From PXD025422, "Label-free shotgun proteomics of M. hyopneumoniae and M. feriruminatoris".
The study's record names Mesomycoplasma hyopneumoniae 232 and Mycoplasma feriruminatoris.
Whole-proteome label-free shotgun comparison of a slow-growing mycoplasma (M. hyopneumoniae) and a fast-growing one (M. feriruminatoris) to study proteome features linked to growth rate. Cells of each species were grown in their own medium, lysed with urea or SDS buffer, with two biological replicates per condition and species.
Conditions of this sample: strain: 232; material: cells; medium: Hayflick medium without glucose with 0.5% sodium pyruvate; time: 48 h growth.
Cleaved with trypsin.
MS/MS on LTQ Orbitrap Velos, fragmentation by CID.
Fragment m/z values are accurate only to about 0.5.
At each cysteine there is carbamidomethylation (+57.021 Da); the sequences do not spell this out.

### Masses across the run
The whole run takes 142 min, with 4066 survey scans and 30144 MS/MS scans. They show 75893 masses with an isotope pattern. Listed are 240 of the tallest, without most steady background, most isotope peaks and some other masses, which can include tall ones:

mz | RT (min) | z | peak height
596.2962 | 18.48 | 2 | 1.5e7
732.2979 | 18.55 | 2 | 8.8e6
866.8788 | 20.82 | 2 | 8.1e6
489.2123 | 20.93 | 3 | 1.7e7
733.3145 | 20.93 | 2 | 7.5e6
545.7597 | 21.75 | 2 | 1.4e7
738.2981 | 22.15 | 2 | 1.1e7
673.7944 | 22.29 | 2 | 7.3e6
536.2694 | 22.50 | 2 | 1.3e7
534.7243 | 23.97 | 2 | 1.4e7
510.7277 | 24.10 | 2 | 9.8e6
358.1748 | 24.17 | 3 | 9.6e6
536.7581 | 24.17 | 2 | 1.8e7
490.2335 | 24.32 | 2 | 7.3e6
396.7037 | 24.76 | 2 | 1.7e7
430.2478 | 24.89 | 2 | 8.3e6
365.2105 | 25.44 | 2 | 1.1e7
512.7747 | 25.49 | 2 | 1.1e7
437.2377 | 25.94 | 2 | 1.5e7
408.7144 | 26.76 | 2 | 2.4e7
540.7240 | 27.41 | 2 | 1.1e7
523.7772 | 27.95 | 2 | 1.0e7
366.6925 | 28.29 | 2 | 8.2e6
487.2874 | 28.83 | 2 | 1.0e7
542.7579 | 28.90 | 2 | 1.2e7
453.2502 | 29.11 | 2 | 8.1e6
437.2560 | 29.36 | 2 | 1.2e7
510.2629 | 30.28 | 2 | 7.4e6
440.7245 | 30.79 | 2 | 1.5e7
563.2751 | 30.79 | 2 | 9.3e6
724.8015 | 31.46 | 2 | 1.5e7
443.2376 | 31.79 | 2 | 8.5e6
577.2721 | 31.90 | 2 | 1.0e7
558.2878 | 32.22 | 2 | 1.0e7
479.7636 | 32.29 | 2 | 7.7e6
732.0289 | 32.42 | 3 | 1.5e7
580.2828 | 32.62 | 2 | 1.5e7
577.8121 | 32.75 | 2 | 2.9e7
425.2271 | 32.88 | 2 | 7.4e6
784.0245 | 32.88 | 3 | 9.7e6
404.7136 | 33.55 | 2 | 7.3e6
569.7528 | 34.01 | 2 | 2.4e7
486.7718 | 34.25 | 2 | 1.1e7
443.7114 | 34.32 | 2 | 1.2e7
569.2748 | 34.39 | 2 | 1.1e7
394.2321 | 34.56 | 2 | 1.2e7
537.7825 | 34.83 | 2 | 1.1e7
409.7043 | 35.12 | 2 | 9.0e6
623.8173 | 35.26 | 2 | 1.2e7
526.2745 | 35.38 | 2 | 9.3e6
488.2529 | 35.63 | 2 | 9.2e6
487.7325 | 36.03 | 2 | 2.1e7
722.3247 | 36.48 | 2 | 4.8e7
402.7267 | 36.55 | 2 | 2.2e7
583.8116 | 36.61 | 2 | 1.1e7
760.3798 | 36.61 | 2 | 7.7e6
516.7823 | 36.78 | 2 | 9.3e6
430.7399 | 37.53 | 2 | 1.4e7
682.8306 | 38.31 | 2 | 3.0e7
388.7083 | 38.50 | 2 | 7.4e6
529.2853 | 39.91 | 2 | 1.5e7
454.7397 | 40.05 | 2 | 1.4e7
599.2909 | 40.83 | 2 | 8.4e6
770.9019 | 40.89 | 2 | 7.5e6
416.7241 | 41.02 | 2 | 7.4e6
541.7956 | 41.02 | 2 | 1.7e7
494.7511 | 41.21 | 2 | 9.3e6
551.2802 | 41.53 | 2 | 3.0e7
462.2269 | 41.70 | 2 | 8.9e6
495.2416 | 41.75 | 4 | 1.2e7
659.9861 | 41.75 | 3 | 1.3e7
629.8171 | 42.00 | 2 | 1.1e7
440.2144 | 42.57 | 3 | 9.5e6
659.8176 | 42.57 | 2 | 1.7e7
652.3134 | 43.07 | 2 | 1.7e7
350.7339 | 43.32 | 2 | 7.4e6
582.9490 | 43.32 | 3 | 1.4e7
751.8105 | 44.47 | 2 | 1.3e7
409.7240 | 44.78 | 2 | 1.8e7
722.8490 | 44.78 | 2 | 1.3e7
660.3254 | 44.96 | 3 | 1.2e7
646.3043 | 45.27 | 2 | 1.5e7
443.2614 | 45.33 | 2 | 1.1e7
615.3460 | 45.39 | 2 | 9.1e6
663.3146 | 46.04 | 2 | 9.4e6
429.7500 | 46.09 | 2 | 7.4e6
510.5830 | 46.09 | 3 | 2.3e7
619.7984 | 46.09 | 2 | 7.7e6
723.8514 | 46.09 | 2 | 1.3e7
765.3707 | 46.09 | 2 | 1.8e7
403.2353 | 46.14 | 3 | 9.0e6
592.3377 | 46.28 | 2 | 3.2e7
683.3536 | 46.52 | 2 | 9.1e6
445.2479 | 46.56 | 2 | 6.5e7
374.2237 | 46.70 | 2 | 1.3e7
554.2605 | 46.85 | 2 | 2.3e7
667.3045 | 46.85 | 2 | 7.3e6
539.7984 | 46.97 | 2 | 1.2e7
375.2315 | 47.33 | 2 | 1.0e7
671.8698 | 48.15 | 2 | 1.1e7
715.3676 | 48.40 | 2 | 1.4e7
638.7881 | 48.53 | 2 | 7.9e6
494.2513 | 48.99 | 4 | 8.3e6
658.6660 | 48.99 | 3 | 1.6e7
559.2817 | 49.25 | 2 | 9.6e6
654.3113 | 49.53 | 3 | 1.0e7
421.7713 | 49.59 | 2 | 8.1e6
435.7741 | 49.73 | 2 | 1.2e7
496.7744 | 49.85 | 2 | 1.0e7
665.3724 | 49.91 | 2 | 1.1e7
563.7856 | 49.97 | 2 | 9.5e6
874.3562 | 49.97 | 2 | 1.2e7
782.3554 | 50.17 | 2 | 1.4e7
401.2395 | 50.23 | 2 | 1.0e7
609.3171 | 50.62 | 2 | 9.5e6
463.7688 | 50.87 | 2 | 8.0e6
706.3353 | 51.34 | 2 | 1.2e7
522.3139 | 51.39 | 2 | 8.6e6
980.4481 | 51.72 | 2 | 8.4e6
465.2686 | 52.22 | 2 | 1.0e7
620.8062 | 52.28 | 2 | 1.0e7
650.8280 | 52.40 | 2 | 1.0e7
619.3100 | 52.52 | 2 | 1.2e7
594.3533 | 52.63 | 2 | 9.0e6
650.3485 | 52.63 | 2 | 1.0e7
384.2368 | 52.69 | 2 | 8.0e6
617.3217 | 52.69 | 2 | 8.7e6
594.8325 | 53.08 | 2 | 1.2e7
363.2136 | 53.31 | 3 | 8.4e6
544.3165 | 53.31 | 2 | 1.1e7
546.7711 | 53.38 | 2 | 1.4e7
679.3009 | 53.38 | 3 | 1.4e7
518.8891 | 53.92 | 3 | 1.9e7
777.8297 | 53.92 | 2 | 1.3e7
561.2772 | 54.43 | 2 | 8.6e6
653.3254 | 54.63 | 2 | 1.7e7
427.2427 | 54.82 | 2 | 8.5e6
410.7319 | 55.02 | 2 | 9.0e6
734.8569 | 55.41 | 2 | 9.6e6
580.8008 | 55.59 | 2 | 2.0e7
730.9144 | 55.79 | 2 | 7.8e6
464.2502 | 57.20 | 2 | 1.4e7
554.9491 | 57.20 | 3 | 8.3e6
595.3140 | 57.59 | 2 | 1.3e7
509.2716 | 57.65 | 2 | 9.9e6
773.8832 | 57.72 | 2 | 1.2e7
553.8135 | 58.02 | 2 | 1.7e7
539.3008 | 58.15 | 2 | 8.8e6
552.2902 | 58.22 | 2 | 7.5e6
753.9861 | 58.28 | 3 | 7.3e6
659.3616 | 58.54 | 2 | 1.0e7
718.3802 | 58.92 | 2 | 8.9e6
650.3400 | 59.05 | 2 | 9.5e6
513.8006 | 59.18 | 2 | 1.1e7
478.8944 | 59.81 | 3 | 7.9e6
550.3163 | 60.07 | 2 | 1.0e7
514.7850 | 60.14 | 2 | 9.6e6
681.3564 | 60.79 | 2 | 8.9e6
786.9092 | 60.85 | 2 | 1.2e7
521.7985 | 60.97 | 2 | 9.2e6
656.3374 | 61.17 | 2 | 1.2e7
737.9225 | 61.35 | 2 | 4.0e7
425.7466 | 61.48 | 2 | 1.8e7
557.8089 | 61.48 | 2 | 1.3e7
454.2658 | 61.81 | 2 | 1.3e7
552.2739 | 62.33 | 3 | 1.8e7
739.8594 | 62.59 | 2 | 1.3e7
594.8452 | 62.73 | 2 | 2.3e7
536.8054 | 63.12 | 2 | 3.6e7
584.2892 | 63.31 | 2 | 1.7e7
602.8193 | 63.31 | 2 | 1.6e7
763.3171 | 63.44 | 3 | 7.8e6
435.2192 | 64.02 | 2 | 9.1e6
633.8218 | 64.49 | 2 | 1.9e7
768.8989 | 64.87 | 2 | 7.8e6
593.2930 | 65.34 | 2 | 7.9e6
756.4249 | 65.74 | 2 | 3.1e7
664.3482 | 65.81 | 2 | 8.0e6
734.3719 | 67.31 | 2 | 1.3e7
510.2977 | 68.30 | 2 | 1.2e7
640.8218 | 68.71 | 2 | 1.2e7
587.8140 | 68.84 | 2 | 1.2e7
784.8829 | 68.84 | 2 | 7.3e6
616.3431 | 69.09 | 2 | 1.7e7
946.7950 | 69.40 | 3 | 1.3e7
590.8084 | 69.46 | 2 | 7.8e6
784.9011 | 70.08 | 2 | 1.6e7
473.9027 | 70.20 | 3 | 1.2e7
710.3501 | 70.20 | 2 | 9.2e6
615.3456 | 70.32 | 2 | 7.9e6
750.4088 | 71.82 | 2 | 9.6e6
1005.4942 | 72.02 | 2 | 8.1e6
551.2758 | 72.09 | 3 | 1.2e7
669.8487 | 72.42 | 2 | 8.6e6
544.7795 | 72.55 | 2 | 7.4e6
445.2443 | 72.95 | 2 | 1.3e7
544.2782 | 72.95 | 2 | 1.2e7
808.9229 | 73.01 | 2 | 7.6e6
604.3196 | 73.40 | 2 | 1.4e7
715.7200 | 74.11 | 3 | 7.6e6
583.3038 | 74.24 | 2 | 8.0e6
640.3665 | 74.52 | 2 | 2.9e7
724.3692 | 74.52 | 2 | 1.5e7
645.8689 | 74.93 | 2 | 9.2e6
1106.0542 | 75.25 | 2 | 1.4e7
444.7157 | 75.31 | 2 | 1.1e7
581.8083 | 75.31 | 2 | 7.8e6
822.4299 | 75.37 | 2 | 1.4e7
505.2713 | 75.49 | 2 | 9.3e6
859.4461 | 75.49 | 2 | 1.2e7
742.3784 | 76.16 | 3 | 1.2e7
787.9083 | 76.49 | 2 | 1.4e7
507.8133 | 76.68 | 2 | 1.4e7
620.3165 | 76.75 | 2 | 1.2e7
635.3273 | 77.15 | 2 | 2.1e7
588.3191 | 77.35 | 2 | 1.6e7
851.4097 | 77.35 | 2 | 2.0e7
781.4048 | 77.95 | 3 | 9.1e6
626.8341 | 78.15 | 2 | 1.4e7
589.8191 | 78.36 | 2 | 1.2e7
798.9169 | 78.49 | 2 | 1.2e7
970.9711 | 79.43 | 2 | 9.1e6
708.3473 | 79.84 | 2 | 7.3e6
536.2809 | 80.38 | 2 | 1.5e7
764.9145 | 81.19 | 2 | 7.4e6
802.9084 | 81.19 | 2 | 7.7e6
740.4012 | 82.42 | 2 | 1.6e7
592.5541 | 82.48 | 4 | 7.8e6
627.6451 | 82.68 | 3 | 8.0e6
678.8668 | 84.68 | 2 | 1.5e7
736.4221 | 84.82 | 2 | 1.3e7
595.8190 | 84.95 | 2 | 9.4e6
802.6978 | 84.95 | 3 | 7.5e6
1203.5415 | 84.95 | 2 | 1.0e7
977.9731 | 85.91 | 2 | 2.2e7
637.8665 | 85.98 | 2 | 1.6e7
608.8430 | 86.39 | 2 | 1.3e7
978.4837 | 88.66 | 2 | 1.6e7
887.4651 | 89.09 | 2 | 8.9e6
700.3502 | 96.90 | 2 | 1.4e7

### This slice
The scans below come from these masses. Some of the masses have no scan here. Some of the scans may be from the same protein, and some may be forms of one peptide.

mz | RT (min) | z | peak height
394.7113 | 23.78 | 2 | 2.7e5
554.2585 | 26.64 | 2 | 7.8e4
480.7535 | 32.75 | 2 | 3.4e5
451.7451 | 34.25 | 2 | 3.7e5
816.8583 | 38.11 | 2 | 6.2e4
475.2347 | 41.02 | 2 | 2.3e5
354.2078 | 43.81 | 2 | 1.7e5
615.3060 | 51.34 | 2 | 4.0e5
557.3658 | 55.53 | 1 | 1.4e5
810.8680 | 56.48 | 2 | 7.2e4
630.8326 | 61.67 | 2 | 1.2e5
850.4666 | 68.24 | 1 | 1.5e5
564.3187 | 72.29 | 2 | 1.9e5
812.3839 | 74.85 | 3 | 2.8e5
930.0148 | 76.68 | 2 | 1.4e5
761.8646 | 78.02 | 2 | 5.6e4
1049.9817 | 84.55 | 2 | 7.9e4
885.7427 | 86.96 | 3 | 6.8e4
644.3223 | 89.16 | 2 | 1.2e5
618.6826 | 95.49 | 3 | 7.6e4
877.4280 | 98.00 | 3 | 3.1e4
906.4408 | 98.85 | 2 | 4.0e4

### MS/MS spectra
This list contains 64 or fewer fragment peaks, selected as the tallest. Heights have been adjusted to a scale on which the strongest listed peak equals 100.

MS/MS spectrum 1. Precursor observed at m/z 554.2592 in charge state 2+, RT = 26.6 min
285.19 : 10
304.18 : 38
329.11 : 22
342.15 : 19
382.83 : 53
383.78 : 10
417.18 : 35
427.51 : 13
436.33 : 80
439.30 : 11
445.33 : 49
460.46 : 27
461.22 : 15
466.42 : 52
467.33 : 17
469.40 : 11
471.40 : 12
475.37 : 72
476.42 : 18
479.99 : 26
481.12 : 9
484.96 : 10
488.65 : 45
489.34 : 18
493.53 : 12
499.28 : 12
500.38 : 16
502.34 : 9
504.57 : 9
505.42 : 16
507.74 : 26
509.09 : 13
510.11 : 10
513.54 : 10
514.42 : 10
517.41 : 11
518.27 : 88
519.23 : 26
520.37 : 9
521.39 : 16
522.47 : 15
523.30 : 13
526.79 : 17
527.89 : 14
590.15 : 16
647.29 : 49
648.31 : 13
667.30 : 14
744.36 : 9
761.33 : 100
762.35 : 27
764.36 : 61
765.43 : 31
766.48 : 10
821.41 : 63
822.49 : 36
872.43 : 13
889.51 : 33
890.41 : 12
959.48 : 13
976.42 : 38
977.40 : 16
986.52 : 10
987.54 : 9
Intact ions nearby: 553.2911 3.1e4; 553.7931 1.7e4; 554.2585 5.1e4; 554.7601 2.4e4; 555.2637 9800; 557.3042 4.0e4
Annotated peaks: 761.33: y6+; 518.27: y4+; 445.33: y7++; 647.29: y5+; 488.65: y8++; 976.42: y8+; 304.18: y2+; 417.18: y3+; 889.51: y7+; 762.35: y6+ isotope; 519.23: y4+ isotope; 329.11: b3-H2O+; 590.15: b5+; 977.40: y8+ isotope; 648.31: y5+ isotope; 890.41: y7+ isotope; 744.36: y6-NH3+
Putative peptide: MSQNETIER (almost certain, 99%)

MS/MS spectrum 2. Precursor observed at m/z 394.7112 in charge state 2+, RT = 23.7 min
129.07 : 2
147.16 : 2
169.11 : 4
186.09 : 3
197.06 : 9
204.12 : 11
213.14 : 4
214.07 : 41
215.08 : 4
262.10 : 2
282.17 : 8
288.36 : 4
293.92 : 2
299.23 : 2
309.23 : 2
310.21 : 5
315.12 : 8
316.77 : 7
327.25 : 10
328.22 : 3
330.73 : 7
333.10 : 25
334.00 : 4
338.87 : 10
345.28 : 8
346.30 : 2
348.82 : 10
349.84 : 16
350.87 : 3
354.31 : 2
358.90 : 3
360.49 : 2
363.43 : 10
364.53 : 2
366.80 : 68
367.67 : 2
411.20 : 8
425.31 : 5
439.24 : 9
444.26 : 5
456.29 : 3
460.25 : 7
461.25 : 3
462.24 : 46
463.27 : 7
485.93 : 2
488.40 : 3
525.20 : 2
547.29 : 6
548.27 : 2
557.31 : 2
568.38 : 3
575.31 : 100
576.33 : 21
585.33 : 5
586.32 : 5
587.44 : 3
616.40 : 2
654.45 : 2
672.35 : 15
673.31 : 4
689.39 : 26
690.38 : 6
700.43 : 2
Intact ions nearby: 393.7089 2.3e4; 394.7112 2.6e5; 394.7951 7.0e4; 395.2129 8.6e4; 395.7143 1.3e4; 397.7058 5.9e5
Annotated peaks: 575.31: y5+; 462.24: y4+; 214.07: b2+; 689.39: y6+; 333.10: y3+; 576.33: y5+ isotope; 672.35: y6-NH3+; 204.12: y2+; 327.25: b3+; 197.06: b2-NH3+; 439.24: b4-NH3+; 345.28: y6++; 463.27: y4+ isotope; 690.38: y6+ isotope; 444.26: y4-H2O+; 310.21: b3-NH3+; 585.33: b5+; 673.31: y6-NH3+ isotope; 456.29: b4+; 129.07: y1-H2O+; 147.16: y1+; 299.23: a3+; 309.23: b3-H2O+
Putative peptide: VNIEEGK (almost certain, 99%)

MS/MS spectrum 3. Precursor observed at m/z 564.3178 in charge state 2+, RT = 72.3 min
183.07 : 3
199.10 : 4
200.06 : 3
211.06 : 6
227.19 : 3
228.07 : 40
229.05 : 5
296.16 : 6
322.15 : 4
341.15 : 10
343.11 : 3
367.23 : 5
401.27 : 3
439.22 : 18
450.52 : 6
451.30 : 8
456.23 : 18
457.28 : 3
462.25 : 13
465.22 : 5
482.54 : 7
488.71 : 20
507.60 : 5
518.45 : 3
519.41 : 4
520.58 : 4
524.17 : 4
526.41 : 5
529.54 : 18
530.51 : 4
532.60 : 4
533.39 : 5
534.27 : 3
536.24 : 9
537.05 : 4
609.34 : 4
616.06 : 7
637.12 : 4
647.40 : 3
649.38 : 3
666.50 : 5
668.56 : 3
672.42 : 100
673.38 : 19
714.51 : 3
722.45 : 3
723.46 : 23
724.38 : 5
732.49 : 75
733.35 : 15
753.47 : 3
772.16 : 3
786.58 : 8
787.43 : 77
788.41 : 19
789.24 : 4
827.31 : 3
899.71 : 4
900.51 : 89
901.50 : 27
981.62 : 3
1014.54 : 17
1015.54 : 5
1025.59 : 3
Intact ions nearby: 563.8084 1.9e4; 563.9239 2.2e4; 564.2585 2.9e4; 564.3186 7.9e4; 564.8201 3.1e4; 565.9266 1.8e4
Annotated peaks: 672.42: y6+; 900.51: y8+; 787.43: y7+; 228.07: b2+; 901.50: y8+ isotope; 673.38: y6+ isotope; 788.41: y7+ isotope; 456.23: b4+; 439.22: b4-NH3+; 1014.54: y9+; 462.25: y4+; 341.15: b3+; 536.24: b5-NH3+; 211.06: b2-NH3+; 666.50: b6+; 1015.54: y9+ isotope; 537.05: b5-NH3+ isotope; 753.47: b7+; 457.28: b4+ isotope; 981.62: b9+; 649.38: b6-NH3+
Putative peptide: INIDPISLDK (almost certain, 99%)

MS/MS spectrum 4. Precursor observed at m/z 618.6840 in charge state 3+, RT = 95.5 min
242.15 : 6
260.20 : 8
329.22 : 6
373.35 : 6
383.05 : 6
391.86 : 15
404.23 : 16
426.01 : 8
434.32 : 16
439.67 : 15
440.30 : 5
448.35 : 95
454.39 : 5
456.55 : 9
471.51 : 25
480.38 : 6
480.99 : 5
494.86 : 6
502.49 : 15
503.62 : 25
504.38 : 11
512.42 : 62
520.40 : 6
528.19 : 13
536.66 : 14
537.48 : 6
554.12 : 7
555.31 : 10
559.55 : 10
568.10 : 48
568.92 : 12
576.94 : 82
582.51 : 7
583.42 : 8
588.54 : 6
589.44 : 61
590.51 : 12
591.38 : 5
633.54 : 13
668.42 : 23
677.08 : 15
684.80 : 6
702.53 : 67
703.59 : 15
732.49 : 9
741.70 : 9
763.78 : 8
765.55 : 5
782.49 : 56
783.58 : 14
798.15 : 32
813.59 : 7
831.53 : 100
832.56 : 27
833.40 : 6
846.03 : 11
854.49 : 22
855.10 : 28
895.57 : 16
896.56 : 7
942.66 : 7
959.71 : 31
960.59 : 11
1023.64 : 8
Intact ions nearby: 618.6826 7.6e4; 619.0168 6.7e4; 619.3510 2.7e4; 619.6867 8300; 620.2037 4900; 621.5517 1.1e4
Annotated peaks: 831.53: y7+; 448.35: b8++; 576.94: b10++; 702.53: y6+; 512.42: b9++; 589.44: y5+; 782.49: b7+; 568.10: b10-H2O++; 798.15: b14++; 959.71: y8+; 832.56: y7+ isotope; 471.51: y8-H2O++; 668.42: b6+; 854.49: b15++; 895.57: b8+; 677.08: b12++; 391.86: b7++; 703.59: y6+ isotope; 502.49: y4+; 783.58: b7+ isotope; 633.54: b11++; 590.51: y5+ isotope; 960.59: y8+ isotope; 555.31: b5+; 741.70: b13++; 732.49: b13-H2O++; 260.20: y2+; 763.78: y13++; 1023.64: b9+; 942.66: y8-NH3+; 813.59: y7-H2O+; 896.56: b8+ isotope; 480.38: y8++; 329.22: b3+; 373.35: y3+; 765.55: b7-NH3+
Putative peptide: ATRPELNLQEISEILK (almost certain, 99%)

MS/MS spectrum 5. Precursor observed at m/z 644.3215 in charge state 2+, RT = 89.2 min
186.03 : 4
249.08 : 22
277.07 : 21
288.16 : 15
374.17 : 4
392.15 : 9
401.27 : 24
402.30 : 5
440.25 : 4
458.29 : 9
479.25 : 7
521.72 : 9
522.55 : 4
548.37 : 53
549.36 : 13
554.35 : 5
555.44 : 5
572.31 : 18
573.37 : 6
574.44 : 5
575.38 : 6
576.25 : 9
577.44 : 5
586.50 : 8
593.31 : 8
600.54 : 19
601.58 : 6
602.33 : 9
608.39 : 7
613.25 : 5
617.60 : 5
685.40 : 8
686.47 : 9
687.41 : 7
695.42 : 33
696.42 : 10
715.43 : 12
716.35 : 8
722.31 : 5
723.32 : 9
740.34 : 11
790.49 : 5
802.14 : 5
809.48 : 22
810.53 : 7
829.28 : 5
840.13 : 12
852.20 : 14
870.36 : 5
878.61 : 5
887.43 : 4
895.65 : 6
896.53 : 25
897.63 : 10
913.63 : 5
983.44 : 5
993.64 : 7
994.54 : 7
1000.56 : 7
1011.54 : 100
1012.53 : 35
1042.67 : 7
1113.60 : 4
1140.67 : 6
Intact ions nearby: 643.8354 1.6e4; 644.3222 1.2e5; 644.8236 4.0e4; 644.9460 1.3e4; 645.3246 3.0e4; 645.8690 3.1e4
Annotated peaks: 1011.54: y8+; 548.37: y4+; 1012.53: y8+ isotope; 695.42: y5+; 896.53: y7+; 401.27: y3+; 249.08: a2+; 809.48: y6+; 277.07: b2+; 288.16: y2+; 549.36: y4+ isotope; 740.34: b6+; 696.42: y5+ isotope; 897.63: y7+ isotope; 576.25: b5-NH3+; 392.15: b3+; 723.32: b6-NH3+; 593.31: b5+; 810.53: y6+ isotope; 1000.56: b8+; 479.25: b4+; 1140.67: y9+; 402.30: y3+ isotope; 983.44: b8-NH3+; 870.36: b7-NH3+; 722.31: b6-H2O+; 887.43: b7+; 1113.60: b9+; 374.17: b3-H2O+
Putative peptide: FEDSNFFIIR (almost certain, 99%)

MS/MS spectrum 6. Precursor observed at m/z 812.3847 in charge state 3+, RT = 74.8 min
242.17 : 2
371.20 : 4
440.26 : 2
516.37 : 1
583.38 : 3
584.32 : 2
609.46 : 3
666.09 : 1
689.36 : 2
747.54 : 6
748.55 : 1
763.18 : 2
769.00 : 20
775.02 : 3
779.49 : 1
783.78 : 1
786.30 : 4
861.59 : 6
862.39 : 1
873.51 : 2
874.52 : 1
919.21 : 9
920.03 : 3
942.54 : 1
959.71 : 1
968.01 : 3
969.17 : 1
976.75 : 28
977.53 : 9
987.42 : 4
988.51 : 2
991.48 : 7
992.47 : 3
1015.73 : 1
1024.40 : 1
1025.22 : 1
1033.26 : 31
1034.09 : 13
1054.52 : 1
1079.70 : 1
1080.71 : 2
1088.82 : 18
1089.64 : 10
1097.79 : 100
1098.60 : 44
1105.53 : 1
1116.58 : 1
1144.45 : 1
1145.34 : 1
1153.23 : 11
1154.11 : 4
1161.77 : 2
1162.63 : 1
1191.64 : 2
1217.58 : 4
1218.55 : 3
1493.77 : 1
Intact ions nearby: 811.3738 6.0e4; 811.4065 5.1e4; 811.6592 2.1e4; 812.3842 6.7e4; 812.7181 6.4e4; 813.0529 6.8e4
Annotated peaks: 1097.79: y18++; 1033.26: y17++; 976.75: y16++; 769.00: y19-H2O+++ or y19-NH3+++; 1088.82: y18-H2O++ or y18-NH3++; 1153.23: y19-NH3++; 919.21: y15++; 861.59: y14++; 747.54: y12++; 1217.58: y10+; 786.30: y6+; 371.20: b3+; 987.42: y8+; 609.46: y10++; 1161.77: y19++; 242.17: b2+; 873.51: y7+; 988.51: y8+ isotope; 874.52: y7+ isotope
Putative peptide: IQEIDDLDYITENSPNQYHK (almost certain, 99%)

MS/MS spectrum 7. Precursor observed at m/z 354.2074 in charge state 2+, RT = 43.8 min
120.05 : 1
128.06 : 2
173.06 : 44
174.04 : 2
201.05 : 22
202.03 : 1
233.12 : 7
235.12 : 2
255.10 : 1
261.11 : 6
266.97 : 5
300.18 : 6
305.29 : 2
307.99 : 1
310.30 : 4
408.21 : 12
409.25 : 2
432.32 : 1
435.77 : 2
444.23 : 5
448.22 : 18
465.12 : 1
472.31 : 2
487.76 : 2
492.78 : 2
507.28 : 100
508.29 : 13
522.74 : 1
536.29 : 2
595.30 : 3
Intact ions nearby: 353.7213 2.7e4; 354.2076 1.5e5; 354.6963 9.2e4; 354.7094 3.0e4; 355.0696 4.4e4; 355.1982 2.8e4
Annotated peaks: 507.28: y5+; 173.06: a2+; 201.05: b2+; 508.29: y5+ isotope; 408.21: y4+; 261.11: y3+; 300.18: b3+; 409.25: y4+ isotope
Putative peptide: SIVFGGK (more likely than not, 75%)

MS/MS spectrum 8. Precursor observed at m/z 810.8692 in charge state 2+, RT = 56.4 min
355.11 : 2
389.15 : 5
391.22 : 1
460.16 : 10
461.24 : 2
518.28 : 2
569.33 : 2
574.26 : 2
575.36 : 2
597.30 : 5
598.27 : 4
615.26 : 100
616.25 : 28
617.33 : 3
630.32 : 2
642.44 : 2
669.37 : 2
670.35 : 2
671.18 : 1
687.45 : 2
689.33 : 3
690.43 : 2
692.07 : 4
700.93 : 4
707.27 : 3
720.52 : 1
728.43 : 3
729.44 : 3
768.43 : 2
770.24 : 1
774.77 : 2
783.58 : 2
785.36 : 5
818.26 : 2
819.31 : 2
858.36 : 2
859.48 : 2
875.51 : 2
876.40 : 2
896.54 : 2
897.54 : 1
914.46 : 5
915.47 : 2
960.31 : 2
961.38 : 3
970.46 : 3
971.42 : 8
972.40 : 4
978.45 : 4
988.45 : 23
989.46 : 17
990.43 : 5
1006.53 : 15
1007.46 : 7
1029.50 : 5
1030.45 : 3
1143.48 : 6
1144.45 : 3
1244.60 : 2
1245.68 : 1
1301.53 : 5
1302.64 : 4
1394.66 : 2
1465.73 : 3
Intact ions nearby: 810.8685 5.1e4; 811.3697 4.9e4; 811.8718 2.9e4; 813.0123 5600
Annotated peaks: 615.26: y5+; 616.25: y5+ isotope; 988.45: b10-H2O+; 989.46: b10-H2O+ isotope; 1006.53: b10+; 460.16: b5-H2O+; 1007.46: b10+ isotope; 1143.48: y10+; 1301.53: y12+; 597.30: y5-H2O+; 1029.50: y9+; 785.36: y7+; 914.46: y8+; 978.45: a10+; 1302.64: y12+ isotope; 700.93: y13++; 1144.45: y10+ isotope; 689.33: b7-H2O+; 707.27: b7+; 729.44: y14++; 1465.73: b14+; 728.43: y6+; 1030.45: y9+ isotope; 896.54: y8-H2O+; 1244.60: y11+; 768.43: y7-NH3+; 355.11: y3+; 915.47: y8+ isotope; 461.24: b5-H2O+ isotope; 690.43: b7-H2O+ isotope; 897.54: y8-H2O+ isotope; 1245.68: y11+ isotope
Putative peptide: YGVGTNDEGIPYQAH (almost certain, 99%)

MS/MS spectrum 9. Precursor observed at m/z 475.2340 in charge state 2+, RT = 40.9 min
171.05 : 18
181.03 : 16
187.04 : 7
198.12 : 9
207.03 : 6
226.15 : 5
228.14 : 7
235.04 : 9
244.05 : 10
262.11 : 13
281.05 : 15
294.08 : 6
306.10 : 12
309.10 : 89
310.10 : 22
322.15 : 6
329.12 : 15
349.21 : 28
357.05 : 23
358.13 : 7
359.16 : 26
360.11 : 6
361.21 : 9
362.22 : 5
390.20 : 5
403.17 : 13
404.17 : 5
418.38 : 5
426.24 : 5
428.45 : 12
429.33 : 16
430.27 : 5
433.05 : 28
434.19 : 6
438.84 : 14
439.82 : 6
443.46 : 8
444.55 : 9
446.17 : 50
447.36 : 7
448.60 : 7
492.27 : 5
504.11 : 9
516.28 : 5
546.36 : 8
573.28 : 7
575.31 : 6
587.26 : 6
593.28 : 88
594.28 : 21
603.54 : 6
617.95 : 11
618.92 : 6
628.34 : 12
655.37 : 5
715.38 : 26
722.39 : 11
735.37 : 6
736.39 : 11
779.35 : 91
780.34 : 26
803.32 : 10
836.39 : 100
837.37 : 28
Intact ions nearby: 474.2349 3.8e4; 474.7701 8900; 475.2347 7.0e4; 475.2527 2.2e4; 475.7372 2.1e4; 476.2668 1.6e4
Annotated peaks: 836.39: y8+; 779.35: y7+; 593.28: y5+; 446.17: y4+; 837.37: y8+ isotope; 780.34: y7+ isotope; 359.16: y3+; 357.05: b4+; 594.28: y5+ isotope; 171.05: b2+; 329.12: a4+; 262.11: y2+; 722.39: y6+; 803.32: b8+; 504.11: b5+; 447.36: y4+ isotope; 358.13: b4+ isotope; 573.28: b6-H2O+; 228.14: b3+; 360.11: y3+ isotope; 575.31: y5-H2O+; 390.20: y7++
Putative peptide: LGGEFSPDK (almost certain, 99%)

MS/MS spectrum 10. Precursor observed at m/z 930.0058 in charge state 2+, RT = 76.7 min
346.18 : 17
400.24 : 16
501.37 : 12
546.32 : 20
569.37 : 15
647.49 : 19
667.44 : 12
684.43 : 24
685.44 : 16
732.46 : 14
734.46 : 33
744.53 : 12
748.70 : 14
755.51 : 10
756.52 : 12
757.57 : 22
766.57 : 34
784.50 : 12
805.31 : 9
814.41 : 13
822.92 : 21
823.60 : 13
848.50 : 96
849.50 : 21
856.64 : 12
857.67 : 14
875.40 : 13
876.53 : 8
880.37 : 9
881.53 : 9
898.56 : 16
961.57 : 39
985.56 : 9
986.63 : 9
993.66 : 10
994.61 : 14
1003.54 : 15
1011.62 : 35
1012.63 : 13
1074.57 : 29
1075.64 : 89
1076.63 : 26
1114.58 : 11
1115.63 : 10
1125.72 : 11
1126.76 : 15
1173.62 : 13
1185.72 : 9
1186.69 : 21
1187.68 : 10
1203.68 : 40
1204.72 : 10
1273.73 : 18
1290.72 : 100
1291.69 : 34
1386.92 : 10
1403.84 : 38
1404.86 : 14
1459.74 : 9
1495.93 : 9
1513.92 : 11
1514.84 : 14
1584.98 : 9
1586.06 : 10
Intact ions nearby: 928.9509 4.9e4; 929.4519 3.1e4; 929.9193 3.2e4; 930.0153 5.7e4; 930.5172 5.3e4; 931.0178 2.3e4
Annotated peaks: 1290.72: y12+; 848.50: y8+; 1075.64: y10+; 1203.68: y11+; 961.57: y9+; 1403.84: y13+; 1011.62: b9+; 766.57: y14++ or b7-H2O+; 1291.69: y12+ isotope; 734.46: y7+; 1076.63: y10+ isotope; 849.50: y8+ isotope; 822.92: y15++; 1186.69: y11-NH3+; 546.32: y5+; 647.49: y6+; 1273.73: y12-NH3+; 346.18: y3+; 898.56: b8+; 569.37: b5+; 1404.86: y13+ isotope; 994.61: b9-NH3+; 1514.84: y14-NH3+; 1012.63: b9+ isotope; 784.50: b7+; 756.52: a7+; 1513.92: b14+; 1125.72: b10+; 993.66: b9-H2O+; 1586.06: b15+ isotope; 1187.68: y11-NH3+ isotope; 1204.72: y11+ isotope; 881.53: b8-NH3+; 1584.98: b15+; 1185.72: y11-H2O+; 1495.93: b14-H2O+
Putative peptide: TLLQLSQNINSTSLAQK (highly likely, 90%)

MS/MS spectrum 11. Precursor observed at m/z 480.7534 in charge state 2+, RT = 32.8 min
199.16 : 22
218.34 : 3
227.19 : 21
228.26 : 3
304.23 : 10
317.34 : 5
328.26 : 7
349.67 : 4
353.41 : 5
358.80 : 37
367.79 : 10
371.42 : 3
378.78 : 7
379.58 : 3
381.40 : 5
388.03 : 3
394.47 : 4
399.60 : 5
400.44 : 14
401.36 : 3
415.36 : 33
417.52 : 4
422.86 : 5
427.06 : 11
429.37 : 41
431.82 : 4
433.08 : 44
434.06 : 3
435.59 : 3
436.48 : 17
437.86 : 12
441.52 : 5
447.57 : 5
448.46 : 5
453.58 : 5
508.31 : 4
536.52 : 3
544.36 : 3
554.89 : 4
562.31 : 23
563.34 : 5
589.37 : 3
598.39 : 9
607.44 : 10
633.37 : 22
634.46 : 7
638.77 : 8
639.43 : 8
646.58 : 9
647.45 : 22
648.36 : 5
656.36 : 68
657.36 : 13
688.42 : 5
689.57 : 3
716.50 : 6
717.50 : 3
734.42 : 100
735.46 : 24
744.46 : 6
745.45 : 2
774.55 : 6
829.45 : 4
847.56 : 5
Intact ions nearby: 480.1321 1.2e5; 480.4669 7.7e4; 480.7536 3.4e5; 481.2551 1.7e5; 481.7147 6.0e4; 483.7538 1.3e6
Annotated peaks: 734.42: y6+; 433.08: y3+; 358.80: y6-H2O++; 735.46: y6+ isotope; 562.31: y4+; 199.16: a2+; 633.37: y5+; 227.19: b2+; 367.79: y6++; 304.23: y2+; 639.43: b6-H2O+; 634.46: y5+ isotope; 328.26: b3+; 563.34: y4+ isotope; 381.40: b4-H2O+; 847.56: y7+; 829.45: y7-H2O+; 544.36: y4-H2O+; 434.06: y3+ isotope
Putative peptide: LLTAEEER (almost certain, 99%)

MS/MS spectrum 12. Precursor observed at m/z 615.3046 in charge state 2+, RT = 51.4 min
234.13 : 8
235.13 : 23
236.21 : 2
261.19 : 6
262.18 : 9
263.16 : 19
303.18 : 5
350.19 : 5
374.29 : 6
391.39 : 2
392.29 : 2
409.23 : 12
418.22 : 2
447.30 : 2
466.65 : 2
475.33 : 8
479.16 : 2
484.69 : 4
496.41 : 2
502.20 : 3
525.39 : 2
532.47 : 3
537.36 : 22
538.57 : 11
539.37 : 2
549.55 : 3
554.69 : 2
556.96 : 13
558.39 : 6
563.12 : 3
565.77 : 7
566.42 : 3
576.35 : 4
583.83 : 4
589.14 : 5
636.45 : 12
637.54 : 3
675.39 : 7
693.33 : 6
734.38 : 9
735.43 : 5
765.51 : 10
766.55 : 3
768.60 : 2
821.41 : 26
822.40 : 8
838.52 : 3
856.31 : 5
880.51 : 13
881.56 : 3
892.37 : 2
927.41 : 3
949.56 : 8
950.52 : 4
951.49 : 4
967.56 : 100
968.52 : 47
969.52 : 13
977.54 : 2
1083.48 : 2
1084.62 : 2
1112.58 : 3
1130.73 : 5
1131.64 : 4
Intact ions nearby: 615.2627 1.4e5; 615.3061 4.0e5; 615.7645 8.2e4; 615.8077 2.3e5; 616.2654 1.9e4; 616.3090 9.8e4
Annotated peaks: 967.56: y8+; 968.52: y8+ isotope; 235.13: a2+; 537.36: y4+; 263.16: b2+; 556.96: y9-H2O++; 880.51: y7+; 969.52: b8+; 636.45: y5+; 765.51: y6+; 475.33: y8-H2O++; 949.56: y8-H2O+; 675.39: b6-H2O+; 374.29: y3+; 693.33: b6+; 261.19: y2+; 1130.73: y9+; 856.31: b7+; 350.19: b3+; 576.35: b5-H2O+; 951.49: b8-H2O+; 1131.64: y9+ isotope; 766.55: y6+ isotope; 881.56: y7+ isotope; 1112.58: y9-H2O+; 637.54: y5+ isotope; 1083.48: b9+; 447.30: b4-H2O+
Putative peptide: VYSDEVYLNK (almost certain, 99%)

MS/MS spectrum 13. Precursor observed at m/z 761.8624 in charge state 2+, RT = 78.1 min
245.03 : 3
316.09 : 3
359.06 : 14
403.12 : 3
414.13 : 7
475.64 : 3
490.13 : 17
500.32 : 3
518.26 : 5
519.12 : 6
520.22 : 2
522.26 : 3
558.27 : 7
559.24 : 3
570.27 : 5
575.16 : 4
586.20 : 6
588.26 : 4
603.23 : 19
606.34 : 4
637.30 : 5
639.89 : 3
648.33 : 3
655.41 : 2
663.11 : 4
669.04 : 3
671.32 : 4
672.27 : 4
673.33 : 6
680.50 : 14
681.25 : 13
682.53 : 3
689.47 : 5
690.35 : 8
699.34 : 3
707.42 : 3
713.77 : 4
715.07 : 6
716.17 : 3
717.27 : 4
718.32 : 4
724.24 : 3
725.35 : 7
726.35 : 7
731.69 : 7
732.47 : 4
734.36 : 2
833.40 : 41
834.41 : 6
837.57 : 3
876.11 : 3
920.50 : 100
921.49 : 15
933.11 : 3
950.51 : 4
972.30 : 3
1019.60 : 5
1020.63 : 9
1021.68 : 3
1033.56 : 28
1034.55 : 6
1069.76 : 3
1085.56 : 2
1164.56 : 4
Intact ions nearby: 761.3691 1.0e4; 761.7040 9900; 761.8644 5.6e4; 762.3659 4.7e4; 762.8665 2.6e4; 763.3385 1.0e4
Annotated peaks: 920.50: y8+; 833.40: y7+; 1033.56: y9+; 603.23: b5+; 490.13: b4+; 921.49: y8+ isotope; 359.06: b3+; 690.35: b6+; 586.20: b5-NH3+; 834.41: y7+ isotope; 1034.55: y9+ isotope; 637.30: y5+; 575.16: a5+; 718.32: y6-H2O+; 522.26: y4+; 245.03: b2+
Putative peptide: DENMISPVDYAIR (almost certain, 99%)

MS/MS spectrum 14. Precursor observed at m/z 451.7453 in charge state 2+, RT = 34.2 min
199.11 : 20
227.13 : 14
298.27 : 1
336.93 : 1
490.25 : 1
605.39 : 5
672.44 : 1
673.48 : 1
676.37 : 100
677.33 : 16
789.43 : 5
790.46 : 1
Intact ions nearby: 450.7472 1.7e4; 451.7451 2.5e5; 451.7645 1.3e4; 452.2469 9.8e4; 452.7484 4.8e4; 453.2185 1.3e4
Annotated peaks: 676.37: y6+; 199.11: a2+; 677.33: y6+ isotope; 227.13: b2+; 789.43: y7+; 605.39: y5+; 790.46: y7+ isotope; 298.27: b3+
Putative peptide: IIADEVDK (almost certain, 99%)

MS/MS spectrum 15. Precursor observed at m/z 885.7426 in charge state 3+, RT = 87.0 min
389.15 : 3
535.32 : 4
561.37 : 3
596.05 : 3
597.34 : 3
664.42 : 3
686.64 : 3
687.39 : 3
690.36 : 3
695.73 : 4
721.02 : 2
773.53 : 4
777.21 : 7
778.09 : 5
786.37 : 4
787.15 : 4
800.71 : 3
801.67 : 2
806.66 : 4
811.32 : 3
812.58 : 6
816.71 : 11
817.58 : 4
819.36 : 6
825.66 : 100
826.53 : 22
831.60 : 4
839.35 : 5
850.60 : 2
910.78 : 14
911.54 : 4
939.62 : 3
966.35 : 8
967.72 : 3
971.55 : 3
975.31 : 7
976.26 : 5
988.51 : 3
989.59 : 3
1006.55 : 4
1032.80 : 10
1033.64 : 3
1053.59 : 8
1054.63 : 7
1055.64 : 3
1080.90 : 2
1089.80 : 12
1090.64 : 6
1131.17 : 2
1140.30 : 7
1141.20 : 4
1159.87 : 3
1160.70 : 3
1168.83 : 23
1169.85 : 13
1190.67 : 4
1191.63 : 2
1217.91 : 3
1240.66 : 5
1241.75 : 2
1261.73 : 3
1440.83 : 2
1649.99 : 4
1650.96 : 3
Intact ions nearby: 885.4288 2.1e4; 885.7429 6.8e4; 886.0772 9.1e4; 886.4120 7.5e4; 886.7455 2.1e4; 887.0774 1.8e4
Annotated peaks: 825.66: y14++; 1168.83: y21++; 910.78: y16++; 1089.80: y19++; 816.71: y14-H2O++ or y14-NH3++; 1032.80: y18++; 1053.59: y9+; 966.35: y8+; 1054.63: y9+ isotope; 1190.67: y10+; 1649.99: y14+; 1006.55: b10+; 1261.73: y11+; 988.51: b10-H2O+; 1650.96: y14+ isotope; 561.37: y5+; 1191.63: y10+ isotope
Putative peptide: YGVGTNDEGIPYQAHSFEELAAMR (almost certain, 99%)

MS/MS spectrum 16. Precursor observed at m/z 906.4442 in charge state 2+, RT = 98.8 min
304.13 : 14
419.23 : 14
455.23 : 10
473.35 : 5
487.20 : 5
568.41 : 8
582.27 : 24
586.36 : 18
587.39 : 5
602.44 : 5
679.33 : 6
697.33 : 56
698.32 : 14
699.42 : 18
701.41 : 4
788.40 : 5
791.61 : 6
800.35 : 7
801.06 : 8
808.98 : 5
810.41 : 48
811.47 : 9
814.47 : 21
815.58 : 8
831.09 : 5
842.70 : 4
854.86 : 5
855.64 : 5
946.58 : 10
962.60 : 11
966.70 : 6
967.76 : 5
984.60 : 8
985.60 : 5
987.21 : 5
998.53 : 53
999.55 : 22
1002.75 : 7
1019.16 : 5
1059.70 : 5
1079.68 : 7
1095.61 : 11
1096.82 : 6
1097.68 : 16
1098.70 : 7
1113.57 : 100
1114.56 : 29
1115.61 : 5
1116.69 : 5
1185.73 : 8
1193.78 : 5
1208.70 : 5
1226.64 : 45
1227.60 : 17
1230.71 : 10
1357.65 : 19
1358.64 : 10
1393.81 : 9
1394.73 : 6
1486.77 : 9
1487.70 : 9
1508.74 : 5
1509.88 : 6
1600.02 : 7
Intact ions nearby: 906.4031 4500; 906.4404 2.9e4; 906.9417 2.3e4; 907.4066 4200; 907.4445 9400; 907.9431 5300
Annotated peaks: 1113.57: y9+; 697.33: y5+; 998.53: y8+; 810.41: y6+; 1226.64: y10+; 1114.56: y9+ isotope; 582.27: y4+; 999.55: y8+ isotope; 814.47: b7+; 1357.65: y11+; 699.42: b6+; 586.36: b5+; 1227.60: y10+ isotope; 1097.68: b10-H2O+; 304.13: y2+; 419.23: y3+; 698.32: y5+ isotope; 455.23: b4+; 1230.71: b11+; 1358.64: y11+ isotope; 811.47: y6+ isotope; 1487.70: y12+ isotope; 1393.81: b12+; 1486.77: y12+; 568.41: b5-H2O+; 815.58: b7+ isotope; 984.60: b9-H2O+; 800.35: y13++; 1002.75: b9+; 1098.70: b10-H2O+ isotope; 1394.73: b12+ isotope; 1115.61: b10+; 985.60: b9-H2O+ isotope; 1208.70: y10-H2O+; 1508.74: b13+; 587.39: b5+ isotope
Putative peptide: VLLEMIDSTLDYDER (almost certain, 99%)

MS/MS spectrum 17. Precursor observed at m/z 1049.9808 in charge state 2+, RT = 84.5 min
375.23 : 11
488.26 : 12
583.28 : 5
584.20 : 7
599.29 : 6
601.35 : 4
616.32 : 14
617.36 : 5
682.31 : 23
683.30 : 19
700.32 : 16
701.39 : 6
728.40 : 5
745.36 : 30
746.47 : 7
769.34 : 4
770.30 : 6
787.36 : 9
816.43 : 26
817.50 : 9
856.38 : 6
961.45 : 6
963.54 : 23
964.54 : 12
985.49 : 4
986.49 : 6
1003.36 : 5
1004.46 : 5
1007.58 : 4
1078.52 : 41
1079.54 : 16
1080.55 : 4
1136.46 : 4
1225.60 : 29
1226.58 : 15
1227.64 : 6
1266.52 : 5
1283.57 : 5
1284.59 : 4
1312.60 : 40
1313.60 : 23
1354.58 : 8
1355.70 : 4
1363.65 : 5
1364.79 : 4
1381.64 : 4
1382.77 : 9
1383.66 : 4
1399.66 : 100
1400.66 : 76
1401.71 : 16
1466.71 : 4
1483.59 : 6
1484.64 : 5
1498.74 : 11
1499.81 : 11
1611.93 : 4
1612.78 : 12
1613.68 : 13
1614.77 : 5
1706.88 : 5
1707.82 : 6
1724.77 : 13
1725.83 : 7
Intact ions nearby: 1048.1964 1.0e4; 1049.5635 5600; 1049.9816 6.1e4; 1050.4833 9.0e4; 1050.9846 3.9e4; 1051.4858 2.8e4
Annotated peaks: 1399.66: y12+; 1400.66: y12+ isotope; 1078.52: y9+; 1312.60: y11+; 745.36: y6+; 1225.60: y10+; 816.43: y7+; 682.31: b6-H2O+; 1313.60: y11+ isotope; 963.54: y8+; 700.32: b6+; 1079.54: y9+ isotope; 1226.58: y10+ isotope; 616.32: y5+; 1724.77: b15+; 1613.68: y14+ isotope; 1612.78: y14+; 964.54: y8+ isotope; 488.26: y4+; 1499.81: y13+ isotope; 1498.74: y13+; 375.23: y3+; 787.36: b7+; 817.50: y7+ isotope; 1354.58: b12+; 746.47: y6+ isotope; 584.20: b5-NH3+; 1725.83: b15+ isotope; 1483.59: b13+; 701.39: b6+ isotope; 599.29: y5-NH3+; 856.38: b8-H2O+; 770.30: b7-NH3+; 1707.82: b15-NH3+; 1004.46: b9-NH3+; 728.40: y6-NH3+; 1003.36: b9-H2O+; 617.36: y5+ isotope; 1706.88: b15-H2O+; 583.28: b5-H2O+; 1266.52: b11-NH3+; 1283.57: b11+; 1484.64: b13+ isotope; 1136.46: b10+; 1284.59: b11+ isotope; 769.34: b7-H2O+; 601.35: b5+; 1355.70: b12+ isotope; 985.49: y17++; 1466.71: b13-NH3+; 1381.64: y12-H2O+
Putative peptide: EDLENVSSFDFAEQINNK (almost certain, 99%)

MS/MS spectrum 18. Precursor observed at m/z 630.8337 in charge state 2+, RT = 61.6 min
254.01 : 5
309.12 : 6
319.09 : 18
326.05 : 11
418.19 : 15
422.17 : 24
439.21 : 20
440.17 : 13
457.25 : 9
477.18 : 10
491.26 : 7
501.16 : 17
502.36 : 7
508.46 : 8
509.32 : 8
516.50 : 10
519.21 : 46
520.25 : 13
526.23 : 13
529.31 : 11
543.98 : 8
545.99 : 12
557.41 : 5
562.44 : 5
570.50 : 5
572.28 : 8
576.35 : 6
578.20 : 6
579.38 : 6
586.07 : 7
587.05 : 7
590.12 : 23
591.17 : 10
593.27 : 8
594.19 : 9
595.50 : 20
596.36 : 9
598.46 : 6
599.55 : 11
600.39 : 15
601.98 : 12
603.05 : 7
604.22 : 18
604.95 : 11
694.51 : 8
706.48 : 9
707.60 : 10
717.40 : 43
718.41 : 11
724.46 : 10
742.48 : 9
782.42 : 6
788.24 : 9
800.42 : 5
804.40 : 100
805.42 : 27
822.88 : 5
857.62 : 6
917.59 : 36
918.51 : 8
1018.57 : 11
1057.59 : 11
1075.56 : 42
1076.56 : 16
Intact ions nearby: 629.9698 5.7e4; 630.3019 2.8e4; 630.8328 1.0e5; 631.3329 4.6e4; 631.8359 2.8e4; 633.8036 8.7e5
Annotated peaks: 804.40: y7+; 519.21: y4+; 717.40: y6+; 1075.56: y10+; 917.59: y8+; 805.42: y7+ isotope; 439.21: b5-H2O+; 319.09: y2+; 1076.56: y10+ isotope; 418.19: y3+; 526.23: b6-H2O+; 520.25: y4+ isotope; 718.41: y6+ isotope; 1018.57: y9+; 326.05: b4-H2O+; 1057.59: y10-H2O+; 724.46: b8-H2O+; 742.48: b8+; 457.25: b5+; 918.51: y8+ isotope
Putative peptide: GQGTLSVVTVYH (almost certain, 99%)

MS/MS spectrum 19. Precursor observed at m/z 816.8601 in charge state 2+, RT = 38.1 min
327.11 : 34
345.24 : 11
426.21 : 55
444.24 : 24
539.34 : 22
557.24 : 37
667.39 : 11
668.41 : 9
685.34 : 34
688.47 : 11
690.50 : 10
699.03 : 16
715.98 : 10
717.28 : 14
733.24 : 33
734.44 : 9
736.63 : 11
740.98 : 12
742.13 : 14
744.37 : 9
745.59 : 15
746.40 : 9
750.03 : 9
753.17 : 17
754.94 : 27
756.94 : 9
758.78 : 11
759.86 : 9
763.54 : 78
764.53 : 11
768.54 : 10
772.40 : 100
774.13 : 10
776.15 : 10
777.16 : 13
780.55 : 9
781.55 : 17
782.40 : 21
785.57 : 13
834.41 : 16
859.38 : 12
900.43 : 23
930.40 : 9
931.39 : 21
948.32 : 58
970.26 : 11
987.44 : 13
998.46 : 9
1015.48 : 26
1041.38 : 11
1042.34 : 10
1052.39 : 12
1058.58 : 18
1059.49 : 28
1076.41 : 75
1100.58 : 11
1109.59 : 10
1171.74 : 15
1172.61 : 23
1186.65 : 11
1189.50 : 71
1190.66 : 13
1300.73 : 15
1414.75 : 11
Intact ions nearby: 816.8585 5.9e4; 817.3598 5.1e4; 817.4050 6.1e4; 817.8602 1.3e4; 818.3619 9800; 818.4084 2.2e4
Annotated peaks: 1076.41: y10+; 1189.50: y11+; 948.32: y9+; 426.21: b4-H2O+; 557.24: b5+; 685.34: b6+; 327.11: b3-H2O+; 733.24: y7+; 1015.48: b9+; 444.24: b4+; 900.43: b8+; 539.34: b5-H2O+; 782.40: b7-NH3+; 834.41: y8+; 987.44: a9+; 1190.66: y11+ isotope; 1186.65: b11+; 1414.75: b13+; 667.39: b6-H2O+; 345.24: b3+; 998.46: b9-NH3+
Putative peptide: DQTVIQNTDGNNNEA (almost certain, 99%)

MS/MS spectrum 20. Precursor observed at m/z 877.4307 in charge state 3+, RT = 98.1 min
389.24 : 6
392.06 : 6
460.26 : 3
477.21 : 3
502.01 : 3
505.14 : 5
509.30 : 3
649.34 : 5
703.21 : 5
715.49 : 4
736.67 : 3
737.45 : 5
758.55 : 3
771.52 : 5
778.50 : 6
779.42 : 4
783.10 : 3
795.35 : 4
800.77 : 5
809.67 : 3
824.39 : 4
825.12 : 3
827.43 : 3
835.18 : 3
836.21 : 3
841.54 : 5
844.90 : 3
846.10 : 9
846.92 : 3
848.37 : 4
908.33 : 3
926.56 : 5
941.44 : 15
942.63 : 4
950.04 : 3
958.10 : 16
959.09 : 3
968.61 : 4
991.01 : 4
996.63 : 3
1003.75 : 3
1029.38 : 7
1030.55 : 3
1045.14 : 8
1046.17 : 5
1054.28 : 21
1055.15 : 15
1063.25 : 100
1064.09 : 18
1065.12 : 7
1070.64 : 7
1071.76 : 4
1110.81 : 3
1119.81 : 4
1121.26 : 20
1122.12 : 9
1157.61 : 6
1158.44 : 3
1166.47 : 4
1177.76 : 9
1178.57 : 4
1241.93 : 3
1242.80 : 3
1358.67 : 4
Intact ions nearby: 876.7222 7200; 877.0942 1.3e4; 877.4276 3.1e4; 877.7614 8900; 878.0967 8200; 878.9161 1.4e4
Annotated peaks: 1063.25: y18++; 1054.28: y18-H2O++ or y18-NH3++; 1121.26: b19++; 958.10: y16++; 941.44: y7+; 1177.76: b20++; 1070.64: y8+; 778.50: y6+; 392.06: b3+; 389.24: y3+; 1157.61: y9+; 505.14: b4+; 649.34: y5+; 942.63: y7+ isotope; 1071.76: y8+ isotope; 779.42: y6+ isotope; 1358.67: y11+; 991.01: b17++; 844.90: b15++; 1158.44: y9+ isotope
Putative peptide: EDFIPISNINQNSSEYEFIIEK selected as M+1 (almost certain, 99%)

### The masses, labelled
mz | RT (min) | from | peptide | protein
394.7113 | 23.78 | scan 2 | VNIEEGK | rpoD
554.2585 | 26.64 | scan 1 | MSQNETIER | Uncharacterized protein (Q4A8T2)
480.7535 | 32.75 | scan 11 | LLTAEEER | rpoD
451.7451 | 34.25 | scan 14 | IIADEVDK | rpoD
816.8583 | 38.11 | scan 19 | DQTVIQNTDGNNNEA | -
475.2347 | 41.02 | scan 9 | LGGEFSPDK | rpoD
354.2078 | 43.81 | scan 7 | SIVFGGK (uncertain) | Uncharacterized protein (Q4A8T2), if the peptide is right
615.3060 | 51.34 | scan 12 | VYSDEVYLNK | rpoD
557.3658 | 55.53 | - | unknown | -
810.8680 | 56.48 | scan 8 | YGVGTNDEGIPYQAH | rpoD
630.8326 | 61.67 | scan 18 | GQGTLSVVTVYH | -
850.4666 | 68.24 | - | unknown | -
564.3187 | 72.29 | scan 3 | INIDPISLDK | rpoD
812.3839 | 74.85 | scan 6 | IQEIDDLDYITENSPNQYHK | rpoD
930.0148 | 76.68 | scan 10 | TLLQLSQNINSTSLAQK | rpoD
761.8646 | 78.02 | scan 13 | DENMISPVDYAIR | rpoD
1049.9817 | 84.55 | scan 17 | EDLENVSSFDFAEQINNK | rpoD
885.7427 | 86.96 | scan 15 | YGVGTNDEGIPYQAHSFEELAAMR | rpoD
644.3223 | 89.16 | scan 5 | FEDSNFFIIR | whiA
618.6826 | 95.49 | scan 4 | ATRPELNLQEISEILK | whiA
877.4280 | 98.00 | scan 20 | EDFIPISNINQNSSEYEFIIEK selected as M+1 | rpoD
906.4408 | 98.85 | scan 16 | VLLEMIDSTLDYDER | rpoD

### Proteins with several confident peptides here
- Scans 2, 3, 6, 8, 9, 10, 11, 12, 13, 14, 15, 16, 17 and 20: 14 peptides of RNA polymerase sigma factor (rpoD, Q601Y8, Mesomycoplasma hyopneumoniae). These scans cover residues 51-57, 116-132, 199-220, 279-304, 356-375, 378-387, 408-415, 543-551, 558-567, 583-595, 601-615 and 622-645 of its 676 residues.
- Scans 4 and 5: 2 peptides of DNA-binding protein WhiA (whiA, A0A223M8T8, Mesomycoplasma hyopneumoniae). These scans cover residues 36-45 and 239-254 of its 287 residues.